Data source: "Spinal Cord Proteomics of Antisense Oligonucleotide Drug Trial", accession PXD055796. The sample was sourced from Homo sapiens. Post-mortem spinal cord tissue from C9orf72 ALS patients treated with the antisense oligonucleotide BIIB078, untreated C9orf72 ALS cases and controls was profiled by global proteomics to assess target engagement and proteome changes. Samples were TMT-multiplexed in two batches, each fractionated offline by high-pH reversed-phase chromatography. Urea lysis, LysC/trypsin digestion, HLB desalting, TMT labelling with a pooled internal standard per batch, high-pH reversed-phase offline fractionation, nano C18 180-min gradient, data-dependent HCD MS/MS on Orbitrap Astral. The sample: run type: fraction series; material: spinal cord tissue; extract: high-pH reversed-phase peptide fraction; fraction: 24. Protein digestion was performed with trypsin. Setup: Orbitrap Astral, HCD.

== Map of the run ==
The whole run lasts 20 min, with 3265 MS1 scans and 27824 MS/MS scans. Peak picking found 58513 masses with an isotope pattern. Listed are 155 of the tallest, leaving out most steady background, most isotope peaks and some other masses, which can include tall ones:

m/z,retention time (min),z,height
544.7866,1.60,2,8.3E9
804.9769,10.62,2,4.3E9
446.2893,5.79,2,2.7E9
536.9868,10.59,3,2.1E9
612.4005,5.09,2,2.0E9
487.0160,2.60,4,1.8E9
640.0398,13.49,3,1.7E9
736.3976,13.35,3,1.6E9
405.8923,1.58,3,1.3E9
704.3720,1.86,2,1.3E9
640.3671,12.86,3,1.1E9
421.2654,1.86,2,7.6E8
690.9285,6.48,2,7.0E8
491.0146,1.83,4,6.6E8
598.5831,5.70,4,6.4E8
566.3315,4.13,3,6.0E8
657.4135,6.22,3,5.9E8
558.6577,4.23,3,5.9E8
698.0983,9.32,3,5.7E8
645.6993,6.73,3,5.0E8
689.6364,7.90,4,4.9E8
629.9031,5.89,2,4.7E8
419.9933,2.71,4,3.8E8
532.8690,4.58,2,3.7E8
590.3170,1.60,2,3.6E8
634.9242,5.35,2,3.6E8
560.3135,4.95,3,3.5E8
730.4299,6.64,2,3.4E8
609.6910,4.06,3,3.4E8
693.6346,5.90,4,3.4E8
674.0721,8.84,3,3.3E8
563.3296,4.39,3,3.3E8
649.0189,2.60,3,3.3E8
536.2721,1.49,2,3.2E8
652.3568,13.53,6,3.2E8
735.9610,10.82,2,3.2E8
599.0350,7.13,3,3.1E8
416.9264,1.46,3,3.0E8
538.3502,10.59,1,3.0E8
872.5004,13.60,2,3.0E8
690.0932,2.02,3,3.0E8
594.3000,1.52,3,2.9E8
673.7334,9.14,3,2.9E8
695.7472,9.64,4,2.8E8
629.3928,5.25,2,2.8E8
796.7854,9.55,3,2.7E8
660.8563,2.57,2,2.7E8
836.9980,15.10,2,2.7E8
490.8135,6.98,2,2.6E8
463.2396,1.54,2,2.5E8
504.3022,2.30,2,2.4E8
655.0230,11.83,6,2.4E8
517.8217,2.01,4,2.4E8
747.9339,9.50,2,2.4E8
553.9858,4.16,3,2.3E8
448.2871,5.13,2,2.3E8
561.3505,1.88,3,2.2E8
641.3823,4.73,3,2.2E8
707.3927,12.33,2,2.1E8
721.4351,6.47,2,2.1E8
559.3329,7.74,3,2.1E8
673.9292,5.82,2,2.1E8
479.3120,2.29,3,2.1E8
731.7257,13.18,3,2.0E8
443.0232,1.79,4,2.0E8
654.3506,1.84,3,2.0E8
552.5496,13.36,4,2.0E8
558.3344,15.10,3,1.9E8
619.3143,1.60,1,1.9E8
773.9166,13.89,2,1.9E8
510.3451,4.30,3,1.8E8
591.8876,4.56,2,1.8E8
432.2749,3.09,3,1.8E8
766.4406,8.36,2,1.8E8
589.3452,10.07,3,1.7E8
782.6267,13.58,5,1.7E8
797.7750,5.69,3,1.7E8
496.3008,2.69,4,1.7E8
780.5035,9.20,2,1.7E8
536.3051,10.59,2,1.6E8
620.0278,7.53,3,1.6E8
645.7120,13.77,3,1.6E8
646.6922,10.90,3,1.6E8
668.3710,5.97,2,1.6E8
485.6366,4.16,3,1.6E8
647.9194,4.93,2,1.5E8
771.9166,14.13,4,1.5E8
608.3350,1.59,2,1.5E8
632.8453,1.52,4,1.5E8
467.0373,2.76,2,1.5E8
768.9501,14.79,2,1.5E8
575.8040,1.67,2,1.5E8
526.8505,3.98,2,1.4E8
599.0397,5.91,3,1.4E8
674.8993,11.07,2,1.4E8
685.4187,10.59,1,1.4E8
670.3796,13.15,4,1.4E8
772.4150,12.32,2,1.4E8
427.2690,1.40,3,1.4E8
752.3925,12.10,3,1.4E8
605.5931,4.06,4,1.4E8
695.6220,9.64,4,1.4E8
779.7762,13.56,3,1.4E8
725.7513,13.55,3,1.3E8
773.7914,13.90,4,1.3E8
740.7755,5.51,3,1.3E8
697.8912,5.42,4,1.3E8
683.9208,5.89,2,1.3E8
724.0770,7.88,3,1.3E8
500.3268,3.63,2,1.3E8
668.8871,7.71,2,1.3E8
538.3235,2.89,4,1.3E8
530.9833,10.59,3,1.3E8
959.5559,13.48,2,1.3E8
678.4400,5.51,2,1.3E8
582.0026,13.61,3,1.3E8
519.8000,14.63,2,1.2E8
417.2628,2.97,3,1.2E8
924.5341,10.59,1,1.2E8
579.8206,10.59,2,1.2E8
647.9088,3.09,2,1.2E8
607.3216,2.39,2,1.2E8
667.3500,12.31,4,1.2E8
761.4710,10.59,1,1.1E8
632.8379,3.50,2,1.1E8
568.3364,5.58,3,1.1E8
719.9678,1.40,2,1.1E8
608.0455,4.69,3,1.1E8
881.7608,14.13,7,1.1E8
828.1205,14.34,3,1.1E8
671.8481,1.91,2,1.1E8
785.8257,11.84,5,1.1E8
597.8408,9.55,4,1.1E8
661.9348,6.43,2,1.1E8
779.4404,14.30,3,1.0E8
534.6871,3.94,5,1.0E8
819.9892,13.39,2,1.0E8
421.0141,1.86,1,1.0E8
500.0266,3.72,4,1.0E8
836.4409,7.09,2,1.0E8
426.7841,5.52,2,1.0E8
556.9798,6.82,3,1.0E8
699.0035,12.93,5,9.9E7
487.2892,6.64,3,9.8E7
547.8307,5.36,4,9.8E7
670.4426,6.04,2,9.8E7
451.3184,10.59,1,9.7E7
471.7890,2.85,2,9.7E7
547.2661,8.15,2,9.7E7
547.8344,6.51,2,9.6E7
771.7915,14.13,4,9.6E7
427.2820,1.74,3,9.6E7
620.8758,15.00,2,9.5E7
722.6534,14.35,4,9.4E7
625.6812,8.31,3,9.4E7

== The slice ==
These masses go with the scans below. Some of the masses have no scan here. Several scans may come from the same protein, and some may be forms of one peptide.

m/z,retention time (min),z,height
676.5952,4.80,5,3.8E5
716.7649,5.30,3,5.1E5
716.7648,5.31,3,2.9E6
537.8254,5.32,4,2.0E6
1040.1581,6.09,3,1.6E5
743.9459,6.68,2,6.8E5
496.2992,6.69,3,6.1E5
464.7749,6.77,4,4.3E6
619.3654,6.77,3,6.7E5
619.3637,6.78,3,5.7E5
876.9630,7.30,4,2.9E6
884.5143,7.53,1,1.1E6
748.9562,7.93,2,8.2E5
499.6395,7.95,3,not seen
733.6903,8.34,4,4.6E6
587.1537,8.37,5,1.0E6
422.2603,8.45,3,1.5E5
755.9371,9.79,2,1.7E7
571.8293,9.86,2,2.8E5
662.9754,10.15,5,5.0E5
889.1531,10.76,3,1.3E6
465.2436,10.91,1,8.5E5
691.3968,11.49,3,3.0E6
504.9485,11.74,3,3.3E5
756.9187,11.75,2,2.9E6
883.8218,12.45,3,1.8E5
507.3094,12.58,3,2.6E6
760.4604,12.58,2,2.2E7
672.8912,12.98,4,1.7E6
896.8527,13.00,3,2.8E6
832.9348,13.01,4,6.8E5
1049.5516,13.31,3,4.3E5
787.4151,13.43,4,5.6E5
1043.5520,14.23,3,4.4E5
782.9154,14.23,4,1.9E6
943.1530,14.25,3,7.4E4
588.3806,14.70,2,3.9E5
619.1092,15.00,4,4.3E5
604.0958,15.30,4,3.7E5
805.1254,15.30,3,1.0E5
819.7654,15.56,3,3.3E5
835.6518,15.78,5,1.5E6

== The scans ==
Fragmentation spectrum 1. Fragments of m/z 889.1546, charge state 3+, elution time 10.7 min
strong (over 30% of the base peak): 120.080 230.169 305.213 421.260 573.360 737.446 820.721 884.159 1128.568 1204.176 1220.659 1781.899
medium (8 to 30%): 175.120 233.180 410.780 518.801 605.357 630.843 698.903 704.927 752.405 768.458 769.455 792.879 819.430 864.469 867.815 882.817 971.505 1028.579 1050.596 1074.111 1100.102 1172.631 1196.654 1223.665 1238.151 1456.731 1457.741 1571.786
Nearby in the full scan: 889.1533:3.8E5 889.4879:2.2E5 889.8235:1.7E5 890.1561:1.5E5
Annotation:
  120.080 immonium F
  175.120 y1
  421.260 y3
  605.357 b5^2
  769.455 b9^2
  864.469 y8
  1128.568 y10
  1196.654 b17^2
  1223.665 y11-H2O
  1456.731 y14
  1457.741 y14 13C
  1571.786 y15
  1781.899 y17
Rank 1: [TMTpro]-M[Oxidation]K[TMTpro]PLDGSALYTGSALDFVR
Confidence: 0.90
Competing matches: -

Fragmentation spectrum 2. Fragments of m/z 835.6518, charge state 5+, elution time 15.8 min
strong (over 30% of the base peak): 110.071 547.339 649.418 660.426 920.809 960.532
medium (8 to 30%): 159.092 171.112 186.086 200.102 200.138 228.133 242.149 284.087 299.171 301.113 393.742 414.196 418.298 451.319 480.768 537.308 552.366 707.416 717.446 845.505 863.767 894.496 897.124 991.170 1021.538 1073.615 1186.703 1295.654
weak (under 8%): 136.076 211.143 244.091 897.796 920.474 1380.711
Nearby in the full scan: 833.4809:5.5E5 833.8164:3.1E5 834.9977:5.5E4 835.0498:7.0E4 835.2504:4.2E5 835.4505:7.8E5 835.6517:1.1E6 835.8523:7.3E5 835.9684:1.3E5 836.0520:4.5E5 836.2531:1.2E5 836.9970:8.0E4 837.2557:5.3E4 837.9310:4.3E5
Annotation:
  110.071 immonium H
  136.076 immonium Y
  171.112 int. IG
  186.086 int. GQ
  200.102 int. AQ
  200.138 int. QV-CO
  228.133 int. QV
  242.149 int. IQ
  244.091 int. QD
  299.171 int. IGQ
  301.113 int. GQD
  393.742 y4^2
  414.196 int. IGQD
  418.298 b1
  451.319 y1
  547.339 b2
  552.366 y2
  649.418 y3
  660.426 b3
  717.446 b4
  845.505 b5
  863.767 y19^3
  920.474 y21^3
  920.809 y21^3 13C
  960.532 b6
  1073.615 b7
  1186.703 b8
Rank 1: [TMTpro]-LEIGQDLIQVAVAQYADTVRPEFYFNTHPTK[TMTpro] selected as M+2
Confidence: 0.65
Competing matches: [TMTpro]-LEIGQDLIQVAVAQYADTVRPEFYFN[Deamidated]THPTK[TMTpro] selected as M+1 - 0.20
A deamidated peptide is hard to tell from a heavier isotope of the unmodified one.

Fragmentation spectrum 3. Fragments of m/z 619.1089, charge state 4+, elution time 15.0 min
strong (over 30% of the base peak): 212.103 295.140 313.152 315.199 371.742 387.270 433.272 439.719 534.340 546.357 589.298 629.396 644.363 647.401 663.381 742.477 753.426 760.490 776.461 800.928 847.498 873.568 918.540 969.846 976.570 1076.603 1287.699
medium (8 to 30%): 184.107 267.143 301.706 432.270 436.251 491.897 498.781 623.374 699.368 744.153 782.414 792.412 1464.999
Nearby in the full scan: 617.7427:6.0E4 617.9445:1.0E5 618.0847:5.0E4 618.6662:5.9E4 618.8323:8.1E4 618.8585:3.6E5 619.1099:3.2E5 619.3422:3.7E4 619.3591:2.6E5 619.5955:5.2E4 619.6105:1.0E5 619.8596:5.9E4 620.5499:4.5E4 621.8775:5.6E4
Annotation:
  184.107 int. PN-CO
  212.103 int. PN
  295.140 int. TPN-H2O
  313.152 int. TPN
  387.270 y3
  433.272 b1
  534.340 y4
  546.357 b2
  629.396 b3-H2O
  644.363 y12^2
  647.401 b3
  663.381 y5
  742.477 b4-H2O
  760.490 b4
  776.461 y6
  847.498 y7
  873.568 b5
  918.540 y8
  1076.603 y10
  1287.699 y12
Rank 1: [TMTpro]-QLTLLGGPTPNTGAALEFVLR selected as M+1
Confidence: 0.99
Competing matches: -

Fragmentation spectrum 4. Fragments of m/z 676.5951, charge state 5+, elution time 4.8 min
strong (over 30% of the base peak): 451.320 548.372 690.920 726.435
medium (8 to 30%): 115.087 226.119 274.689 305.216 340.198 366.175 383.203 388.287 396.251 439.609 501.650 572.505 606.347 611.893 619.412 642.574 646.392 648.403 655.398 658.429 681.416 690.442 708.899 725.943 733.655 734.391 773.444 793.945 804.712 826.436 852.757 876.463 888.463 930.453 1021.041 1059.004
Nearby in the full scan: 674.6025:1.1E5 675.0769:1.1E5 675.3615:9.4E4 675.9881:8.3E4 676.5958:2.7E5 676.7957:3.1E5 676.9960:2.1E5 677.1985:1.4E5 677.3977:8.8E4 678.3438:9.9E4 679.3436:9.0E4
Annotation:
  226.119 int. PQ
  274.689 y2^2
  305.216 whole tag
  451.320 y1
  548.372 y2
  611.893 b6^2
  619.412 y3
  646.392 b7-H2O^2
  655.398 b7^2
  690.442 y4
  690.920 b8^2
  726.435 b9^2
  773.444 y12^2
Rank 1: [TMTpro]-K[TMTpro]PLTSSSAAPQRPISTQ[Deamidated]RTAAAPK[TMTpro] selected as M+1
Confidence: 0.70
Competing matches: [TMTpro]-K[TMTpro]PLTSSSAAPQ[Deamidated]RPISTQRTAAAPK[TMTpro] selected as M+1 - 0.10; [TMTpro]-K[TMTpro]PLTSSSAAPQRPISTQRTAAAPK[TMTpro] selected as M+2 - 0.05
A deamidated peptide is hard to tell from a heavier isotope of the unmodified one.

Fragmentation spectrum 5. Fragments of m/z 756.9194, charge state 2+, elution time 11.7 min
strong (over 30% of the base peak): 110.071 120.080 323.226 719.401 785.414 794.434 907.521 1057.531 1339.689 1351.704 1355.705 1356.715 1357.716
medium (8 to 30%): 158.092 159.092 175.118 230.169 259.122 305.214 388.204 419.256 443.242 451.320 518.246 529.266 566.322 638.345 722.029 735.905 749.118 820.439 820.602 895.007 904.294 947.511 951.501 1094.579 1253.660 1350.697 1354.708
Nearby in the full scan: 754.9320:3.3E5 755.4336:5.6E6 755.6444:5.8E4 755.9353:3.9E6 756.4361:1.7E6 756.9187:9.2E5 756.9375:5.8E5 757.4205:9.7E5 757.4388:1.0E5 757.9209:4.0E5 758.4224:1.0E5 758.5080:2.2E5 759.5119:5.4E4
Annotation:
  120.080 immonium F
  158.092 y1-NH3
  175.118 y1
  305.214 whole tag
  419.256 b1
  566.322 b2
  719.401 y7
  794.434 b4
  907.521 b5
  947.511 y9
  1094.579 y10
Rank 1: [TMTpro]-NFLDLISSSGR
Confidence: 0.99
Competing matches: -

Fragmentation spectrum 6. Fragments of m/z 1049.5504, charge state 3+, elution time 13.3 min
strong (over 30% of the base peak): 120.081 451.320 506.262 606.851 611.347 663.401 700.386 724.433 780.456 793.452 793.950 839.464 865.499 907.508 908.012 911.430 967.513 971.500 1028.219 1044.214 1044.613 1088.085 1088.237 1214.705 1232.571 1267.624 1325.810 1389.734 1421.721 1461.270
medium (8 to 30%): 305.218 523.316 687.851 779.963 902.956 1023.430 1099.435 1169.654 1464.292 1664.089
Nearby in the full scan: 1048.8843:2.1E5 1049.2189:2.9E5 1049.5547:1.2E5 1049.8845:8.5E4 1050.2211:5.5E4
Annotation:
  120.081 immonium F
  451.320 y1
  606.851 b5^2
  611.347 y2
  663.401 b6^2
  724.433 y3
  793.452 b8^2
  793.950 b8^2 13C
  839.464 y4
  907.508 b10^2
  908.012 b10^2 13C
  1044.613 b3
  1088.085 b13^2
  1232.571 y7
  1325.810 b6
Rank 1: [TMTpro]-C[Carbamidomethyl]FK[TMTpro]PALPYLDVDM[Oxidation]MDIC[Carbamidomethyl]K[TMTpro] selected as M+2
Confidence: 0.60
Competing matches: [TMTpro]-C[Carbamidomethyl]FK[TMTpro]PALPYLDVDMM[Oxidation]DIC[Carbamidomethyl]K[TMTpro] selected as M+2 - 0.35
Too few site-determining ions to place the modification firmly.

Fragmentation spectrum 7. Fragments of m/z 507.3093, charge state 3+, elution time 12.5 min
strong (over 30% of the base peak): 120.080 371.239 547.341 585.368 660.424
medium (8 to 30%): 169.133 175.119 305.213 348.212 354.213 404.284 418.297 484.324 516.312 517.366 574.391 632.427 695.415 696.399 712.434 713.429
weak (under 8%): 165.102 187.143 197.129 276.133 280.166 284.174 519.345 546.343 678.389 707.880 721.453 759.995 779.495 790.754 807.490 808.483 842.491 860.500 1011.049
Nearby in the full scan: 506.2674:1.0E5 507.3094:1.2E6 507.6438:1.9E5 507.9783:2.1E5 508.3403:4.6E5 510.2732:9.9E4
Annotation:
  120.080 immonium F
  169.133 int. PV-CO
  175.119 y1
  197.129 int. PV
  276.133 int. FQ
  305.213 whole tag
  348.212 y6-H2O^2
  354.213 y3-NH3
  371.239 y3
  418.297 b1
  484.324 y4
  519.345 a2
  547.341 b2
  585.368 y5
  632.427 a3
  660.424 b3
  695.415 y6-H2O
  696.399 y6-NH3
  713.429 y6
  779.495 a4
  807.490 b4
  842.491 y7-H2O
  860.500 y7
Rank 1: [TMTpro]-IEIFQTLPVR
Confidence: 0.99
Competing matches: -

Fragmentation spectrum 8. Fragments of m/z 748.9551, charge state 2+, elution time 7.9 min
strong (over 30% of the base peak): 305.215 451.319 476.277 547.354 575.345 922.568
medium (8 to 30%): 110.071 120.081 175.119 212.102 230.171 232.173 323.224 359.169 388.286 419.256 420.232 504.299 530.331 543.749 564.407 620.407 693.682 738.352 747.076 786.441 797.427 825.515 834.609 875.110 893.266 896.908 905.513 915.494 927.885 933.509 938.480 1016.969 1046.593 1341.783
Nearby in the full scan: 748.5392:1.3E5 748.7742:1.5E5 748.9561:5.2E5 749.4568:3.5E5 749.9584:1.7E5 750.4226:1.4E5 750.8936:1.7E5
Annotation:
  120.081 immonium F
  212.102 int. PN
  305.215 whole tag
  359.169 int. PNF
  419.256 b1
  451.319 y1
  476.277 b2
  547.354 a3
  564.407 y2
  575.345 b3
  786.441 b5
  825.515 y4
  905.513 a6
  915.494 b6-H2O
  922.568 y5
  933.509 b6
  1046.593 b7
Rank 1: [TMTpro]-NGVPNFLK[TMTpro]
Confidence: 0.99
Competing matches: -

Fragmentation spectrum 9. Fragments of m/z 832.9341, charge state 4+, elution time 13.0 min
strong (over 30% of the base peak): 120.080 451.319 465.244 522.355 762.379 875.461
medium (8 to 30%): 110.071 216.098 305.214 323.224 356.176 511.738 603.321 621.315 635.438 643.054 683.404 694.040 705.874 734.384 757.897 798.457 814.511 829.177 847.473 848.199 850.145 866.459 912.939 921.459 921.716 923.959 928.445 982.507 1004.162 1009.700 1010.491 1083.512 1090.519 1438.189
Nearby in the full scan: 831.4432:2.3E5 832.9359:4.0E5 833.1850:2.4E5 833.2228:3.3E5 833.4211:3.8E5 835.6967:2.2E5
Annotation:
  110.071 immonium H
  305.214 whole tag
  451.319 y1
  522.355 y2
  635.438 y3
Rank 1: [TMTpro]-M[Oxidation]QMNTNQLTSIHADLC[Carbamidomethyl]QLC[Carbamidomethyl]LLAK[TMTpro] selected as M+1
Confidence: 0.40
Competing matches: [TMTpro]-MQM[Oxidation]NTNQLTSIHADLC[Carbamidomethyl]QLC[Carbamidomethyl]LLAK[TMTpro] selected as M+1 - 0.15
Too few site-determining ions to place the modification firmly.

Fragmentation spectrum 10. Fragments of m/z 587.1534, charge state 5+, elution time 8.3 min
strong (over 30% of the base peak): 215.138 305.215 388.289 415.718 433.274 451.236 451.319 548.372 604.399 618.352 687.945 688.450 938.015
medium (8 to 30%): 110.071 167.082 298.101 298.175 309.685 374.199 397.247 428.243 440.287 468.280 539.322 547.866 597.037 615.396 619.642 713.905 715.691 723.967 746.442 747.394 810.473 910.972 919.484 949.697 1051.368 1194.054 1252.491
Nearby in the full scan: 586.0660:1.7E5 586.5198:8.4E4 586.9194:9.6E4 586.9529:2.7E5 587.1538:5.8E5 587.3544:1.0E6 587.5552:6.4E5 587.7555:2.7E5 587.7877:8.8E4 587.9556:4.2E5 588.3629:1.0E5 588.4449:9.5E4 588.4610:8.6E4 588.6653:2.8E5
Annotation:
  298.175 int. PSL
  305.215 whole tag
  397.247 int. PSLV
  433.274 b1
  451.319 y1
  468.280 int. PSLVA
  547.866 y4^2
  548.372 y2
  604.399 y5^2
  618.352 b3
  688.450 y7^2
  723.967 y8^2
  747.394 b4
  919.484 b6
Rank 1: [TMTpro]-QGQETAVAPSLVAPALNK[TMTpro]PK[TMTpro]
Confidence: 0.99
Competing matches: -

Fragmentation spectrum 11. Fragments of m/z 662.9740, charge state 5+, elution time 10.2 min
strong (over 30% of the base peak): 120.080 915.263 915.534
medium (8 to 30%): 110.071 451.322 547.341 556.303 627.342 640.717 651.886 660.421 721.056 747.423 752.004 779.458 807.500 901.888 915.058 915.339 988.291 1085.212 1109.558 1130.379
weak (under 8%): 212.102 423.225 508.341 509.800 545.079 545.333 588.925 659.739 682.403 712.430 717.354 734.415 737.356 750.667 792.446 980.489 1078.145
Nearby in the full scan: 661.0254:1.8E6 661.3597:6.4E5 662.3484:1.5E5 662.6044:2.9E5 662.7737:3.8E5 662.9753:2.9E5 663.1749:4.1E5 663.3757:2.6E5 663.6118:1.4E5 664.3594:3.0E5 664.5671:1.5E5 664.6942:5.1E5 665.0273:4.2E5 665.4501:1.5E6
Annotation:
  110.071 immonium H
  120.080 immonium F
  451.322 y1
  508.341 y2
  547.341 b2
  660.421 b3
  682.403 y4
  721.056 y18^3
  779.458 y5
  792.446 y20^3
  807.500 b4
Rank 1: [TMTpro]-IEIFQTLPVREPSPPSIHGQPSSGK[TMTpro] selected as M+1
Confidence: 0.90
Competing matches: -

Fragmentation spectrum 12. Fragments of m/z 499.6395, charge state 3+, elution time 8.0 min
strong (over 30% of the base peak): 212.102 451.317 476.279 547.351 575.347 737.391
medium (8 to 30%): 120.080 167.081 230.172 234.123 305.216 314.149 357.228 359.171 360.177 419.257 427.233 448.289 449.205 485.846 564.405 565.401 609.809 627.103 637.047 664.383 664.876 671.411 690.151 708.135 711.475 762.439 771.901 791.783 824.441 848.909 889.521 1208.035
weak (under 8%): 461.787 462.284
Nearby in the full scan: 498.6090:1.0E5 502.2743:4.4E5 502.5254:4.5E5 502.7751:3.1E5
The same neutral mass as scan 8, at another charge and at about the same time. The peaks in common include that scan's b1, b2, b3, y1 and y2.
Annotation:
  120.080 immonium F
  212.102 int. PN
  305.216 whole tag
  359.171 int. PNF
  419.257 b1
  451.317 y1
  461.787 y5^2
  476.279 b2
  547.351 a3
  564.405 y2
  575.347 b3
  711.475 y3
Rank 1: [TMTpro]-NGVPNFLK[TMTpro]
Confidence: 0.99
Competing matches: -

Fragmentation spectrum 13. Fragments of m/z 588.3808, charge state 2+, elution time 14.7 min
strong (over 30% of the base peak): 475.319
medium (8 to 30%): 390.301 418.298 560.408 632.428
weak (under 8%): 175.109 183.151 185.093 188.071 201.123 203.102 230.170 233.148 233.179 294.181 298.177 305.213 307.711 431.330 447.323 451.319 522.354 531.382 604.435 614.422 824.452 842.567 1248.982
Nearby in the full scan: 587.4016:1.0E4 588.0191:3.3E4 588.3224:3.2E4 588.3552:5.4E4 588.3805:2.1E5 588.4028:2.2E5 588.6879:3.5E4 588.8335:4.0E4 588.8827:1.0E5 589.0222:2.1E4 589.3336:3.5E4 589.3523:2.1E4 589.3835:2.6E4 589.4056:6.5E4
Annotation:
  233.148 y2
  305.213 whole tag
  390.301 a1
  418.298 b1
  531.382 b2
  604.435 a3
  614.422 b3-H2O
  632.428 b3
  842.567 b5
Rank 1: [TMTpro]-LLTPITTL
Confidence: 0.99
Competing matches: -

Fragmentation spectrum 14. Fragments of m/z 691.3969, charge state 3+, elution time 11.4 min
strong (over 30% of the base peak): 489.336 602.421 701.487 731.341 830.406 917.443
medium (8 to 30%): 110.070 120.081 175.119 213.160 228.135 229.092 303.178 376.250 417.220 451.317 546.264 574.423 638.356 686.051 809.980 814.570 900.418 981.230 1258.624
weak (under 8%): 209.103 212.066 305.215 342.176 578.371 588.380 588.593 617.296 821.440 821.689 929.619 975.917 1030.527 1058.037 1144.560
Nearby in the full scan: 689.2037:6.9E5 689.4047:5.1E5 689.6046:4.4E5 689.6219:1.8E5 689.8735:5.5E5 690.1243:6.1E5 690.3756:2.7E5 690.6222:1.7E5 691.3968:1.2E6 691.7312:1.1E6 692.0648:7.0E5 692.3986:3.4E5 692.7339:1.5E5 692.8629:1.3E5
Annotation:
  175.119 y1
  213.160 int. IV
  228.135 int. LN
  229.092 int. NN
  303.178 y2
  305.215 whole tag
  342.176 int. LNN
  376.250 b1
  417.220 y3
  489.336 b2
  546.264 y4
  574.423 a3
  602.421 b3
  617.296 y5
  701.487 b4
  731.341 y6
  814.570 b5
  830.406 y7
  900.418 y8-NH3
  917.443 y8
  1030.527 y9
  1144.560 y10
  1258.624 y11
Rank 1: [TMTpro]-ALIVLNNLSVNAENQR
Confidence: 0.99
Competing matches: -

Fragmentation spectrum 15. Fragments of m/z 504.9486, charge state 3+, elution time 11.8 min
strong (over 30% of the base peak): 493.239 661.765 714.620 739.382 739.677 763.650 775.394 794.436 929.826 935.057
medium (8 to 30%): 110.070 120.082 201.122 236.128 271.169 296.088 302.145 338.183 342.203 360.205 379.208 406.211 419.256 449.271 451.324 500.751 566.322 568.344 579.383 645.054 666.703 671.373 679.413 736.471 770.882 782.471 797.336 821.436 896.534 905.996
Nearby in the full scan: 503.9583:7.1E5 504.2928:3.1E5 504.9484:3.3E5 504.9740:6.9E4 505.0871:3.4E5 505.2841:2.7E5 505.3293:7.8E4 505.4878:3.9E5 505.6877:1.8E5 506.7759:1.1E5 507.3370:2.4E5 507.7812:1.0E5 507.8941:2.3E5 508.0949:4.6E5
Same neutral mass as scan 5, in a different charge state and at about the same time. Shared peaks include that scan's b1, b2 and b4.
Annotation:
  120.082 immonium F
  302.145 y3-NH3
  342.203 int. LDL
  360.205 y7^2
  406.211 y4
  419.256 b1
  493.239 y5
  566.322 b2
  679.413 b3
  794.436 b4
Rank 1: [TMTpro]-NFLDLISSSGR
Confidence: 0.99
Competing matches: -

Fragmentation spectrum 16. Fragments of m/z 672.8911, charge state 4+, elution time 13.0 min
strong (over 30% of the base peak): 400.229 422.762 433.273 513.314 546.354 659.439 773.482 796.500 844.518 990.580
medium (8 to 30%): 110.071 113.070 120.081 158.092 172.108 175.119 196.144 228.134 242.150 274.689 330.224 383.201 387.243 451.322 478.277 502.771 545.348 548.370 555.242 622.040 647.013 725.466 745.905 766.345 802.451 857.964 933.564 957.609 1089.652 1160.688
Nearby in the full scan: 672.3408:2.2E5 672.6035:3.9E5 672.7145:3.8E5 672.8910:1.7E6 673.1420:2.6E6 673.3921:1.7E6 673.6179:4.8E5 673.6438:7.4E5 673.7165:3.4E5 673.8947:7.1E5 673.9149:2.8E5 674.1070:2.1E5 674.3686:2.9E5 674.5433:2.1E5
Annotation:
  110.071 immonium H
  158.092 y1-NH3
  175.119 y1
  228.134 int. IN
  242.150 int. LQ
  383.201 y4-NH3
  400.229 y4
  433.273 b1
  513.314 y5
  546.354 b2
  659.439 b3
  725.466 y7
  745.905 y15^2
  773.482 b4
  796.500 y8
  802.451 y16^2
  844.518 b5
  857.964 y17-NH3^2
  933.564 y9
  957.609 b6
  990.580 y10
  1089.652 y11
  1160.688 y12
Rank 1: [TMTpro]-QLINALQIN[Deamidated]NTAVGHALVLPAGR
Confidence: 0.60
Competing matches: [TMTpro]-QLINALQINN[Deamidated]TAVGHALVLPAGR - 0.30

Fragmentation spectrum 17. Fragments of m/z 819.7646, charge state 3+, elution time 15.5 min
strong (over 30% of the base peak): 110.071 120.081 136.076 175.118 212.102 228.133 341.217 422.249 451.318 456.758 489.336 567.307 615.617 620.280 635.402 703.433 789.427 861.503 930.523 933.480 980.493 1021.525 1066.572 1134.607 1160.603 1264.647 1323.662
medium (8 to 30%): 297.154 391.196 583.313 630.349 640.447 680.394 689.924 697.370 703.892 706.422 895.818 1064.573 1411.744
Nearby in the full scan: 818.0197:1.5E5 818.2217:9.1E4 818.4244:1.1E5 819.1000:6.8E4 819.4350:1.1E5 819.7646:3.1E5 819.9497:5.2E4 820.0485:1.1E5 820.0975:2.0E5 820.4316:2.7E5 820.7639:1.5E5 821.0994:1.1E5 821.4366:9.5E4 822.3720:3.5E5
Annotation:
  136.076 immonium Y
  175.118 y1
  341.217 int. NLI
  391.196 int. LYN
  489.336 b2
  620.280 y5
  703.433 b4
  861.503 b6
  933.480 y8
  1021.525 b7
  1134.607 b8
  1160.603 y10
  1323.662 y11
  1411.744 b10
Rank 1: [TMTpro]-ALVDTGC[Carbamidomethyl]LYNLISLAC[Carbamidomethyl]VDR
Confidence: 0.99
Competing matches: -

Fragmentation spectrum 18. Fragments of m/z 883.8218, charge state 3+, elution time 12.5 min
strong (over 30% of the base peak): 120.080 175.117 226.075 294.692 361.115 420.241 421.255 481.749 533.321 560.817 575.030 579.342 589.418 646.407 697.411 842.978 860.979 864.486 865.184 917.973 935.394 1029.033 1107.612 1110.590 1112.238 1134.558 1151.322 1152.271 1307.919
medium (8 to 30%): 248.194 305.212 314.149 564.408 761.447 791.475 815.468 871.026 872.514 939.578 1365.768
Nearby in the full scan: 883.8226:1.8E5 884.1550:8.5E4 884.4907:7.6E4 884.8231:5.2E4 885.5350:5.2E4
Compared with scan 1, this peptide measures about 16.00 Da lighter. Shared peaks include that scan's y1 and y3. Shifted by that mass, divided by the ion's charge: scan 1's b9^2 to 761.447.
Annotation:
  120.080 immonium F
  175.117 y1
  305.212 whole tag
  421.255 y3
  761.447 b9^2
  842.978 b10^2
  1107.612 y18^2
Rank 1: [TMTpro]-MK[TMTpro]PLDGSALYTGSALDFVR
Confidence: 0.90
Competing matches: -

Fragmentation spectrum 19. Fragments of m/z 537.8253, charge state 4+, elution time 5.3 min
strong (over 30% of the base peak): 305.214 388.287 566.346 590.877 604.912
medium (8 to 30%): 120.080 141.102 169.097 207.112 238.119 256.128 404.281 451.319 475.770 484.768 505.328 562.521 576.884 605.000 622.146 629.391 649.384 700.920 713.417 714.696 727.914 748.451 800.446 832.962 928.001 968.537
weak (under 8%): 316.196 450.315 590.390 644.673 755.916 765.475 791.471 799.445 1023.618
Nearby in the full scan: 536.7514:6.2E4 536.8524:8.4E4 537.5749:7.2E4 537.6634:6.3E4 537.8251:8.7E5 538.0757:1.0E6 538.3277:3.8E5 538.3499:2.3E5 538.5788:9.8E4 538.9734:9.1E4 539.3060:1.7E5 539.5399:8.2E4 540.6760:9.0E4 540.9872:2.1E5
Annotation:
  120.080 immonium F
  141.102 int. PA-CO
  169.097 int. PA
  238.119 int. PAS-H2O
  256.128 int. PAS
  305.214 whole tag
  404.281 b1
  451.319 y1
  475.770 y6-H2O^2
  484.768 y6^2
  505.328 b2
  566.346 y2
  590.877 b6^2
  649.384 b4
  700.920 y7^2
  713.417 y3
  748.451 b5
  800.446 y4
  968.537 y6
Rank 1: [TMTpro]-VTSGVK[TMTpro]PASFDK[TMTpro]
Confidence: 0.99
Competing matches: -

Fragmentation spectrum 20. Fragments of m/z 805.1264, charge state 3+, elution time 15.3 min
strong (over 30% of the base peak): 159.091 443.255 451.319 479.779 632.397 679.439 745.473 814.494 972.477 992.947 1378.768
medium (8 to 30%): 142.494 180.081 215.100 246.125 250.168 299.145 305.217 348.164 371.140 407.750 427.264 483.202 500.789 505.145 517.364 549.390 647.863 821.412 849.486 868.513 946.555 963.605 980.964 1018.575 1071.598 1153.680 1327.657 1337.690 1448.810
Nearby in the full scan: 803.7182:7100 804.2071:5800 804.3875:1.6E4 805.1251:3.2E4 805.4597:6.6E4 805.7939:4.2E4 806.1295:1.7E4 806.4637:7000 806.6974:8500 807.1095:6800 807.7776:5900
Annotation:
  159.091 immonium W
  451.319 y1
  632.397 b3
  679.439 y3
  745.473 b4
  814.494 b5-H2O
  1018.575 b6
  1378.768 y10-NH3
Rank 1: [TMTpro]-VDIISWGC[Carbamidomethyl]TITALEVK[TMTpro]
Confidence: 0.90
Competing matches: -

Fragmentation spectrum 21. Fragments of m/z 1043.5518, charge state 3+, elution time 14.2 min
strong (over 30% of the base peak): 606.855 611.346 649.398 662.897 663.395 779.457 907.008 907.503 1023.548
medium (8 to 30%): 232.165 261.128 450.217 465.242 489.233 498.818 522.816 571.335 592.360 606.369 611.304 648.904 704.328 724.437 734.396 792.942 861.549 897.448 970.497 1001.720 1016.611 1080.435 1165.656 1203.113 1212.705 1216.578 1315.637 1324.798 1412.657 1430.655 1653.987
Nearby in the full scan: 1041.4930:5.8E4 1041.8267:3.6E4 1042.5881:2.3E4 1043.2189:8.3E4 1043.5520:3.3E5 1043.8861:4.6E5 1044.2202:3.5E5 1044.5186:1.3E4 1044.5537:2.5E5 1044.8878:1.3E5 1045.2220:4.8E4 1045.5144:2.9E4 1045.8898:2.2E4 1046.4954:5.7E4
Annotation:
  465.242 b1
  489.233 int. PYLD
  522.816 b3^2
  571.335 b4^2
  606.855 b5^2
  611.346 y2
  663.395 b6^2
  724.437 y3
  907.503 b10^2
  970.497 y5
  1016.611 a3
  1203.113 b15^2
  1212.705 b5
  1216.578 y7
  1315.637 y8
  1412.657 y9-H2O
  1430.655 y9
Rank 1: [TMTpro]-C[Carbamidomethyl]FK[TMTpro]PALPYLDVDMMDIC[Carbamidomethyl]K[TMTpro]
Confidence: 0.99
Competing matches: -

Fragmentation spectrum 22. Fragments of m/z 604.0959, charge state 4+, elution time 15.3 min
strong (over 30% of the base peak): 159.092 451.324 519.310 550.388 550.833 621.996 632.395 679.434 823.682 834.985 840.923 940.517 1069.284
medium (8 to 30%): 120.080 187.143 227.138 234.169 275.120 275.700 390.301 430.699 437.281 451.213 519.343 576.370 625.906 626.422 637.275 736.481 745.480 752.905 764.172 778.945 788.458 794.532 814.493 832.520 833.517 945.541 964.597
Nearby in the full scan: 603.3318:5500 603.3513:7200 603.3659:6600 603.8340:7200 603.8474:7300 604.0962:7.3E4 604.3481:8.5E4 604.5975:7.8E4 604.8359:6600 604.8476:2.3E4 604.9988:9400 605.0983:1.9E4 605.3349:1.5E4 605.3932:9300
Same neutral mass as scan 20, in a different charge state and at about the same time. Recurring here: scan 20's b3, b4, y1 and y3.
Annotation:
  159.092 immonium W
  275.700 y2^2
  451.324 y1
  519.310 b2
  550.388 y2
  632.395 b3
  679.434 y3
  745.480 b4
  814.493 b5-H2O
  832.520 b5
  964.597 y6
Rank 1: [TMTpro]-VDIISWGC[Carbamidomethyl]TITALEVK[TMTpro]
Confidence: 0.99
Competing matches: -

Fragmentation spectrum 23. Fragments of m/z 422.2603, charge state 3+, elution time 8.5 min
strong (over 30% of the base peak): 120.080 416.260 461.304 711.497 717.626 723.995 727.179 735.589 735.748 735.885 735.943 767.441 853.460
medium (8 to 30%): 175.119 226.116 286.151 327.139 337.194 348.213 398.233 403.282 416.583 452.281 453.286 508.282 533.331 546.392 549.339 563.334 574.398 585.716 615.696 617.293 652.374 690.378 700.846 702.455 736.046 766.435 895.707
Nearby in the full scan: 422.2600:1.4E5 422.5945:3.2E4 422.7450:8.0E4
Annotation:
  120.080 immonium F
  175.119 y1
  286.151 y2-NH3
  416.260 y3
  416.583 prec-NH3^3
  461.304 b2
  546.392 a3
  563.334 y4
  574.398 b3
  702.455 b4
Rank 1: [TMTpro]-VGLQFLQR
Confidence: 0.95
Competing matches: -

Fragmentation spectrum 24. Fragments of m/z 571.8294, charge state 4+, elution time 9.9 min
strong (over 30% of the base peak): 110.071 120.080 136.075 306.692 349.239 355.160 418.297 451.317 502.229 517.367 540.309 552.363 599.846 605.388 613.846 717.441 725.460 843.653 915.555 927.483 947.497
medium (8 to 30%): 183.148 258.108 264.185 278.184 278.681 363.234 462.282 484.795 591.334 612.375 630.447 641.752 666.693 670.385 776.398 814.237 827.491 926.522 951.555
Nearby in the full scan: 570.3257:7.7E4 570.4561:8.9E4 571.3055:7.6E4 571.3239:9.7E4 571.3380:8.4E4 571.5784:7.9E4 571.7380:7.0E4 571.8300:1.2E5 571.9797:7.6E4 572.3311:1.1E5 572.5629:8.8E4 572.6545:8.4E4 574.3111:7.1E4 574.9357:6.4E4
Annotation:
  110.071 immonium H
  120.080 immonium F
  136.075 immonium Y
  258.108 int. EQ
  278.184 b2^2
  306.692 b3^2
  355.160 int. PEQ
  363.234 b4^2
  418.297 b1
  451.317 y1
  502.229 int. PEQF
  540.309 b7^2
  552.363 y2
  605.388 y3-H2O
  612.375 b3
  613.846 b8^2
  670.385 b9^2
  725.460 b4
  926.522 y6-H2O
  951.555 b6
Rank 1: [TMTpro]-LHGLPEQFLYGTATK[TMTpro] selected as M+1
Confidence: 0.99
Competing matches: -

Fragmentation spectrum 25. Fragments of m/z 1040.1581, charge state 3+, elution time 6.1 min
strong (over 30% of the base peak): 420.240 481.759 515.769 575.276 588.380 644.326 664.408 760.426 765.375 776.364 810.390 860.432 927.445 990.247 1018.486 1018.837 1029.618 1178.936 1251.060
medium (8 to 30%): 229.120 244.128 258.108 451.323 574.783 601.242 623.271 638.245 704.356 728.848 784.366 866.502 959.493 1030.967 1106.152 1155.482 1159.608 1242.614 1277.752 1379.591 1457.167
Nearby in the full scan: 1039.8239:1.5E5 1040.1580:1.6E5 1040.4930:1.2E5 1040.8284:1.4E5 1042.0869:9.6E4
Annotation:
  420.240 b1
  451.323 y1
  574.783 y7^2
  588.380 y2
  760.426 y4
  784.366 y11-NH3^2
  860.432 b5
  959.493 b6
  1018.486 prec-CH4SO^3
Rank 1: [TMTpro]-DVPEDVAQEM[Oxidation]VESGYVC[Carbamidomethyl]EGDHK[TMTpro] selected as M+1
Confidence: 0.90
Competing matches: -

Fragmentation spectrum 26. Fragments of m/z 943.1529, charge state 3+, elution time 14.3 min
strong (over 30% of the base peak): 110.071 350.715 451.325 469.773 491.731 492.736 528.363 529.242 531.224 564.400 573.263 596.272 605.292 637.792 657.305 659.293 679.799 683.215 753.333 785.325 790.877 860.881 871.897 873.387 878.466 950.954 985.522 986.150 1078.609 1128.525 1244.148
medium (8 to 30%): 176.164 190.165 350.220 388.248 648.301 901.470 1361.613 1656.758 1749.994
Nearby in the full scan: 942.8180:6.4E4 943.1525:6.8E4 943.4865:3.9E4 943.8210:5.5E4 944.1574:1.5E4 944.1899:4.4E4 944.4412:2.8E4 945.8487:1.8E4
Annotation:
  110.071 immonium H
  451.325 y1
  564.400 y2
  679.799 b8^2
  753.333 b9^2
  873.387 b4
Rank 1: [TMTpro]-M[Oxidation]C[Carbamidomethyl]NFHYQGFVDSITELLK[TMTpro] selected as M+1
Confidence: 0.70
Competing matches: -

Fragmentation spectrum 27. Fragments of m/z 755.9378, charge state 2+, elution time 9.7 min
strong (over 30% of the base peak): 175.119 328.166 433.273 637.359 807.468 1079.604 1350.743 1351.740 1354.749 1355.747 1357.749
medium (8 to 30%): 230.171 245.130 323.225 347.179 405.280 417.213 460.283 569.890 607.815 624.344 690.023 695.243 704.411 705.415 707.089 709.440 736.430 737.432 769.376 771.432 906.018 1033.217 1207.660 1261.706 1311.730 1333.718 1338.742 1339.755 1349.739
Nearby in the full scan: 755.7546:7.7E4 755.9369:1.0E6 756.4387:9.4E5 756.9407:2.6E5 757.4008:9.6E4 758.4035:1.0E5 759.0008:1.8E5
Annotation:
  175.119 y1
  405.280 a1
  417.213 int. APFT
  433.273 b1
  460.283 y4
  637.359 b3
  704.411 y6
  736.430 b4
  807.468 b5
Rank 1: [TMTpro]-QFGVAPFTIAR
Confidence: 0.99
Competing matches: -

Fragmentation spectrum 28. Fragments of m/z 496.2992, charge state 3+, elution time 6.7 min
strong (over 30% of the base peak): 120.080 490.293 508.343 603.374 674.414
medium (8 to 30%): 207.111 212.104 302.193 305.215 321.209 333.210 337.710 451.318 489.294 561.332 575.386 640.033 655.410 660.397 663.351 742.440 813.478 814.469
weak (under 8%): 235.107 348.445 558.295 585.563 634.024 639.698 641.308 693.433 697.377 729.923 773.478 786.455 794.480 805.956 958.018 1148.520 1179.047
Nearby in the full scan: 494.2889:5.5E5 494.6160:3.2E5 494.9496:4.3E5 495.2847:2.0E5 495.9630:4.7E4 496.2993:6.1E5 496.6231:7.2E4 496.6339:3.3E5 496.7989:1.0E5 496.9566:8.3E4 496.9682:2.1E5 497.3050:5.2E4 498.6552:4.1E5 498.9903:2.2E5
Annotation:
  120.080 immonium F
  207.111 int. SF-CO
  235.107 int. SF
  305.215 whole tag
  451.318 y1
  490.293 b2
  508.343 y2
  575.386 a3
  603.374 b3
  655.410 y3
  674.414 b4
  742.440 y4
  813.478 y5
  814.469 b6-H2O
Rank 1: [TMTpro]-ANLAASFGK[TMTpro]
Confidence: 0.99
Competing matches: -

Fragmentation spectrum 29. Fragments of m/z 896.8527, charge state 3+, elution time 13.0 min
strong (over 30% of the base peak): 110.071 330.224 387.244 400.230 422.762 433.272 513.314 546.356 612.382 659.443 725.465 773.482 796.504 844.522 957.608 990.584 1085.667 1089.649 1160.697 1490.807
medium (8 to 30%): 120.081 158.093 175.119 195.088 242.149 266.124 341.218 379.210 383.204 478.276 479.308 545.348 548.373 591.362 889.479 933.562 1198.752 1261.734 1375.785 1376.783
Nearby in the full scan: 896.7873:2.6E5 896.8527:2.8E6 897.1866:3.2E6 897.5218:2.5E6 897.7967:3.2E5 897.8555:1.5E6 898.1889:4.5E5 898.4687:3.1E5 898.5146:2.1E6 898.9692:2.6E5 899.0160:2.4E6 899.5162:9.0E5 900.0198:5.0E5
Annotation:
  110.071 immonium H
  158.093 y1-NH3
  175.119 y1
  195.088 int. GH
  242.149 int. LQ
  266.124 int. GHA
  341.218 int. LIN
  379.210 int. GHAL
  383.204 y4-NH3
  400.230 y4
  433.272 b1
  513.314 y5
  546.356 b2
  612.382 y6
  659.443 b3
  725.465 y7
  773.482 b4
  796.504 y8
  844.522 b5
  933.562 y9
  957.608 b6
  990.584 y10
  1085.667 b7
  1089.649 y11
  1160.697 y12
  1198.752 b8
  1261.734 y13
  1375.785 y14
  1376.783 y14 13C
  1490.807 y15
Rank 1: [TMTpro]-QLINALQIN[Deamidated]NTAVGHALVLPAGR
Confidence: 0.60
Competing matches: [TMTpro]-QLINALQINN[Deamidated]TAVGHALVLPAGR - 0.35
Too few site-determining ions to place the modification firmly.

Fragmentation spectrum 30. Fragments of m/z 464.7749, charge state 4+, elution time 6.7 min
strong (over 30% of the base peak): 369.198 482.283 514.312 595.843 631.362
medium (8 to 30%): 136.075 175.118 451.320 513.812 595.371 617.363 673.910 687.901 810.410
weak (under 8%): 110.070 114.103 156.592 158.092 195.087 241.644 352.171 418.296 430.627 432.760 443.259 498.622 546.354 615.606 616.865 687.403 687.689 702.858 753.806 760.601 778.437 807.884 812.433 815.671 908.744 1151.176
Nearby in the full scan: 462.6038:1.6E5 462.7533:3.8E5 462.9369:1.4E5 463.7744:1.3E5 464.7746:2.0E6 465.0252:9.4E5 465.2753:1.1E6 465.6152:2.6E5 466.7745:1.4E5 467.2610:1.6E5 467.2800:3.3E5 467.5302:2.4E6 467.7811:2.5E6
Annotation:
  110.070 immonium H
  136.075 immonium Y
  156.592 y2^2
  158.092 y1-NH3
  175.118 y1
  195.087 int. GH
  241.644 y4^2
  352.171 y3-NH3
  369.198 y3
  482.283 y4
  514.312 b7^2
  546.354 b3
  595.371 y5
  595.843 b8^2
  631.362 b9^2
  687.901 b10^2
  812.433 y7-NH3
Rank 1: [TMTpro]-AGLLRPDYALLGHR
Confidence: 0.99
Competing matches: -

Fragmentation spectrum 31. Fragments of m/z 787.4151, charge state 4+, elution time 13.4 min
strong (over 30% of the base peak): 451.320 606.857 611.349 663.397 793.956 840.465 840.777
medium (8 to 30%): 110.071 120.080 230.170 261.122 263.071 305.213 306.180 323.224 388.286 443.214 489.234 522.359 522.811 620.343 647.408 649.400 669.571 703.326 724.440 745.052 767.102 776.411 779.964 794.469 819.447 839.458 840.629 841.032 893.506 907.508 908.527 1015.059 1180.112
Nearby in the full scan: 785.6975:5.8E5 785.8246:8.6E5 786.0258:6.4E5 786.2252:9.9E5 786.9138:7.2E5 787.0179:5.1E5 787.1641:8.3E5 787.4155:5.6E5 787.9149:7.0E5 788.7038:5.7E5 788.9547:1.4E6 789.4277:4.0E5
Annotation:
  120.080 immonium F
  261.122 int. PY
  263.071 int. M[Oxidation]D
  305.213 whole tag
  306.180 y2^2
  443.214 int. LDVD
  451.320 y1
  489.234 int. PYLD
  522.811 b3^2
  606.857 b5^2
  611.349 y2
  663.397 b6^2
  703.326 int. PYLDVD
  724.440 y3
  839.458 y4
  840.465 y4 13C
  907.508 b10^2
Rank 1: [TMTpro]-C[Carbamidomethyl]FK[TMTpro]PALPYLDVDMM[Oxidation]DIC[Carbamidomethyl]K[TMTpro] selected as M+2
Confidence: 0.45
Competing matches: [TMTpro]-C[Carbamidomethyl]FK[TMTpro]PALPYLDVDM[Oxidation]MDIC[Carbamidomethyl]K[TMTpro] selected as M+2 - 0.45
Too few site-determining ions to place the modification firmly.

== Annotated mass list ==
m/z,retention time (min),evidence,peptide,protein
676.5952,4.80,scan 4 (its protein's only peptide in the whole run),[TMTpro]-K[TMTpro]PLTSSSAAPQRPISTQ[Deamidated]RTAAAPK[TMTpro] selected as M+1 (uncertain),MAPRE1 (rests on one peptide)
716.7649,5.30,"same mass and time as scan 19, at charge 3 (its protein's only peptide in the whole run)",[TMTpro]-VTSGVK[TMTpro]PASFDK[TMTpro],WNK1 (rests on one peptide)
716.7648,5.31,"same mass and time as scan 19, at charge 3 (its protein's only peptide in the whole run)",[TMTpro]-VTSGVK[TMTpro]PASFDK[TMTpro],WNK1 (rests on one peptide)
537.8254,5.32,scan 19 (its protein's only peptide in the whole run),[TMTpro]-VTSGVK[TMTpro]PASFDK[TMTpro],WNK1 (rests on one peptide)
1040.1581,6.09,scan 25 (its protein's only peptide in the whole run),[TMTpro]-DVPEDVAQEM[Oxidation]VESGYVC[Carbamidomethyl]EGDHK[TMTpro] selected as M+1,WNK1 (rests on one peptide)
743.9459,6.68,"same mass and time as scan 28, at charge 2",[TMTpro]-ANLAASFGK[TMTpro],DLD
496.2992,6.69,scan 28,[TMTpro]-ANLAASFGK[TMTpro],DLD
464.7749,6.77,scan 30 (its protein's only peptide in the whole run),[TMTpro]-AGLLRPDYALLGHR,PGLYRP2 (rests on one peptide)
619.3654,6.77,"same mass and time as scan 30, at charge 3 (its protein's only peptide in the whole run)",[TMTpro]-AGLLRPDYALLGHR,PGLYRP2 (rests on one peptide)
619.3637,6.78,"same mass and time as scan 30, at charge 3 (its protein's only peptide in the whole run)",[TMTpro]-AGLLRPDYALLGHR,PGLYRP2 (rests on one peptide)
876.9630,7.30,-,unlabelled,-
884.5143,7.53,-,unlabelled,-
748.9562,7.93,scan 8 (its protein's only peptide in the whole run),[TMTpro]-NGVPNFLK[TMTpro],PCTP (rests on one peptide)
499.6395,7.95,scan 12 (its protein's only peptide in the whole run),[TMTpro]-NGVPNFLK[TMTpro],PCTP (rests on one peptide)
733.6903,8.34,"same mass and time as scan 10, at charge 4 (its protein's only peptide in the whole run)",[TMTpro]-QGQETAVAPSLVAPALNK[TMTpro]PK[TMTpro],MAPRE1 (rests on one peptide)
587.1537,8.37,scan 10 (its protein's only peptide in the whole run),[TMTpro]-QGQETAVAPSLVAPALNK[TMTpro]PK[TMTpro],MAPRE1 (rests on one peptide)
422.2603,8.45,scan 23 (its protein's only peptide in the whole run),[TMTpro]-VGLQFLQR,CYP27A1 (rests on one peptide)
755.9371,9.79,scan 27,[TMTpro]-QFGVAPFTIAR,COL6A3
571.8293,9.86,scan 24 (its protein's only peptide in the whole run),[TMTpro]-LHGLPEQFLYGTATK[TMTpro] selected as M+1,TOP2B (rests on one peptide)
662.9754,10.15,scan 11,[TMTpro]-IEIFQTLPVREPSPPSIHGQPSSGK[TMTpro] selected as M+1,NCAM2
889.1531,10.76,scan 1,[TMTpro]-M[Oxidation]K[TMTpro]PLDGSALYTGSALDFVR,COL6A3
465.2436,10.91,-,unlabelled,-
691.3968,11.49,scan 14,[TMTpro]-ALIVLNNLSVNAENQR,ARMCX3
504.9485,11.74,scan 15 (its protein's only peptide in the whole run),[TMTpro]-NFLDLISSSGR,RASA3 (rests on one peptide)
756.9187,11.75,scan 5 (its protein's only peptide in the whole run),[TMTpro]-NFLDLISSSGR,RASA3 (rests on one peptide)
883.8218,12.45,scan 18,[TMTpro]-MK[TMTpro]PLDGSALYTGSALDFVR,COL6A3
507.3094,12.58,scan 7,[TMTpro]-IEIFQTLPVR,NCAM2
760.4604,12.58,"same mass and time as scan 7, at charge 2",[TMTpro]-IEIFQTLPVR,NCAM2
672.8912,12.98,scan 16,[TMTpro]-QLINALQIN[Deamidated]NTAVGHALVLPAGR (uncertain),COL6A3
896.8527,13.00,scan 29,[TMTpro]-QLINALQIN[Deamidated]NTAVGHALVLPAGR (site uncertain),COL6A3
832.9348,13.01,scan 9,[TMTpro]-M[Oxidation]QMNTNQLTSIHADLC[Carbamidomethyl]QLC[Carbamidomethyl]LLAK[TMTpro] selected as M+1 (only a guess),"COPS3, if the peptide is right"
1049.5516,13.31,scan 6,[TMTpro]-C[Carbamidomethyl]FK[TMTpro]PALPYLDVDM[Oxidation]MDIC[Carbamidomethyl]K[TMTpro] selected as M+2 (site uncertain),COPS3
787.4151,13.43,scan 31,[TMTpro]-C[Carbamidomethyl]FK[TMTpro]PALPYLDVDMM[Oxidation]DIC[Carbamidomethyl]K[TMTpro] selected as M+2 (site uncertain),COPS3
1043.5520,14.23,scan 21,[TMTpro]-C[Carbamidomethyl]FK[TMTpro]PALPYLDVDMMDIC[Carbamidomethyl]K[TMTpro],COPS3
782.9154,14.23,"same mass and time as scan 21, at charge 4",[TMTpro]-C[Carbamidomethyl]FK[TMTpro]PALPYLDVDMMDIC[Carbamidomethyl]K[TMTpro],COPS3
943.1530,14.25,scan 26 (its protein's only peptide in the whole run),[TMTpro]-M[Oxidation]C[Carbamidomethyl]NFHYQGFVDSITELLK[TMTpro] selected as M+1 (uncertain),"EXOC6B, if the peptide is right (rests on one peptide)"
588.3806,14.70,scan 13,[TMTpro]-LLTPITTL,COL6A3
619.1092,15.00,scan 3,[TMTpro]-QLTLLGGPTPNTGAALEFVLR selected as M+1,COL6A3
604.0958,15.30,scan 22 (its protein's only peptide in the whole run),[TMTpro]-VDIISWGC[Carbamidomethyl]TITALEVK[TMTpro],GALM (rests on one peptide)
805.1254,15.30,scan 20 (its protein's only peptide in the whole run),[TMTpro]-VDIISWGC[Carbamidomethyl]TITALEVK[TMTpro],GALM (rests on one peptide)
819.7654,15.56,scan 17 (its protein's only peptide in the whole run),[TMTpro]-ALVDTGC[Carbamidomethyl]LYNLISLAC[Carbamidomethyl]VDR,NRIP3 (rests on one peptide)
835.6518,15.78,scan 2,[TMTpro]-LEIGQDLIQVAVAQYADTVRPEFYFNTHPTK[TMTpro] selected as M+2 (uncertain),COL6A3

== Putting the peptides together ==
- Scans 1, 2, 3, 13, 16, 18, 27 and 29: 6 peptides of Collagen alpha-3(VI) chain (COL6A3, P12111). These scans cover residues 475-505, 515-533, 1097-1117, 1361-1371, 1404-1411 and 2550-2572 of its 3177 residues.
- Scans 4 and 10: 2 peptides of Microtubule-associated protein RP/EB family member 1 (MAPRE1, Q15691). These scans cover residues 131-174 of its 268 residues.
- Scans 7 and 11: 2 peptides of Neural cell adhesion molecule 2 (NCAM2, O15394). These scans cover residues 583-607 of its 837 residues.
- Scans 19 and 25: 2 peptides of Serine/threonine-protein kinase WNK1 (WNK1, Q9H4A3). These scans cover residues 435-446 and 531-552 of its 2382 residues.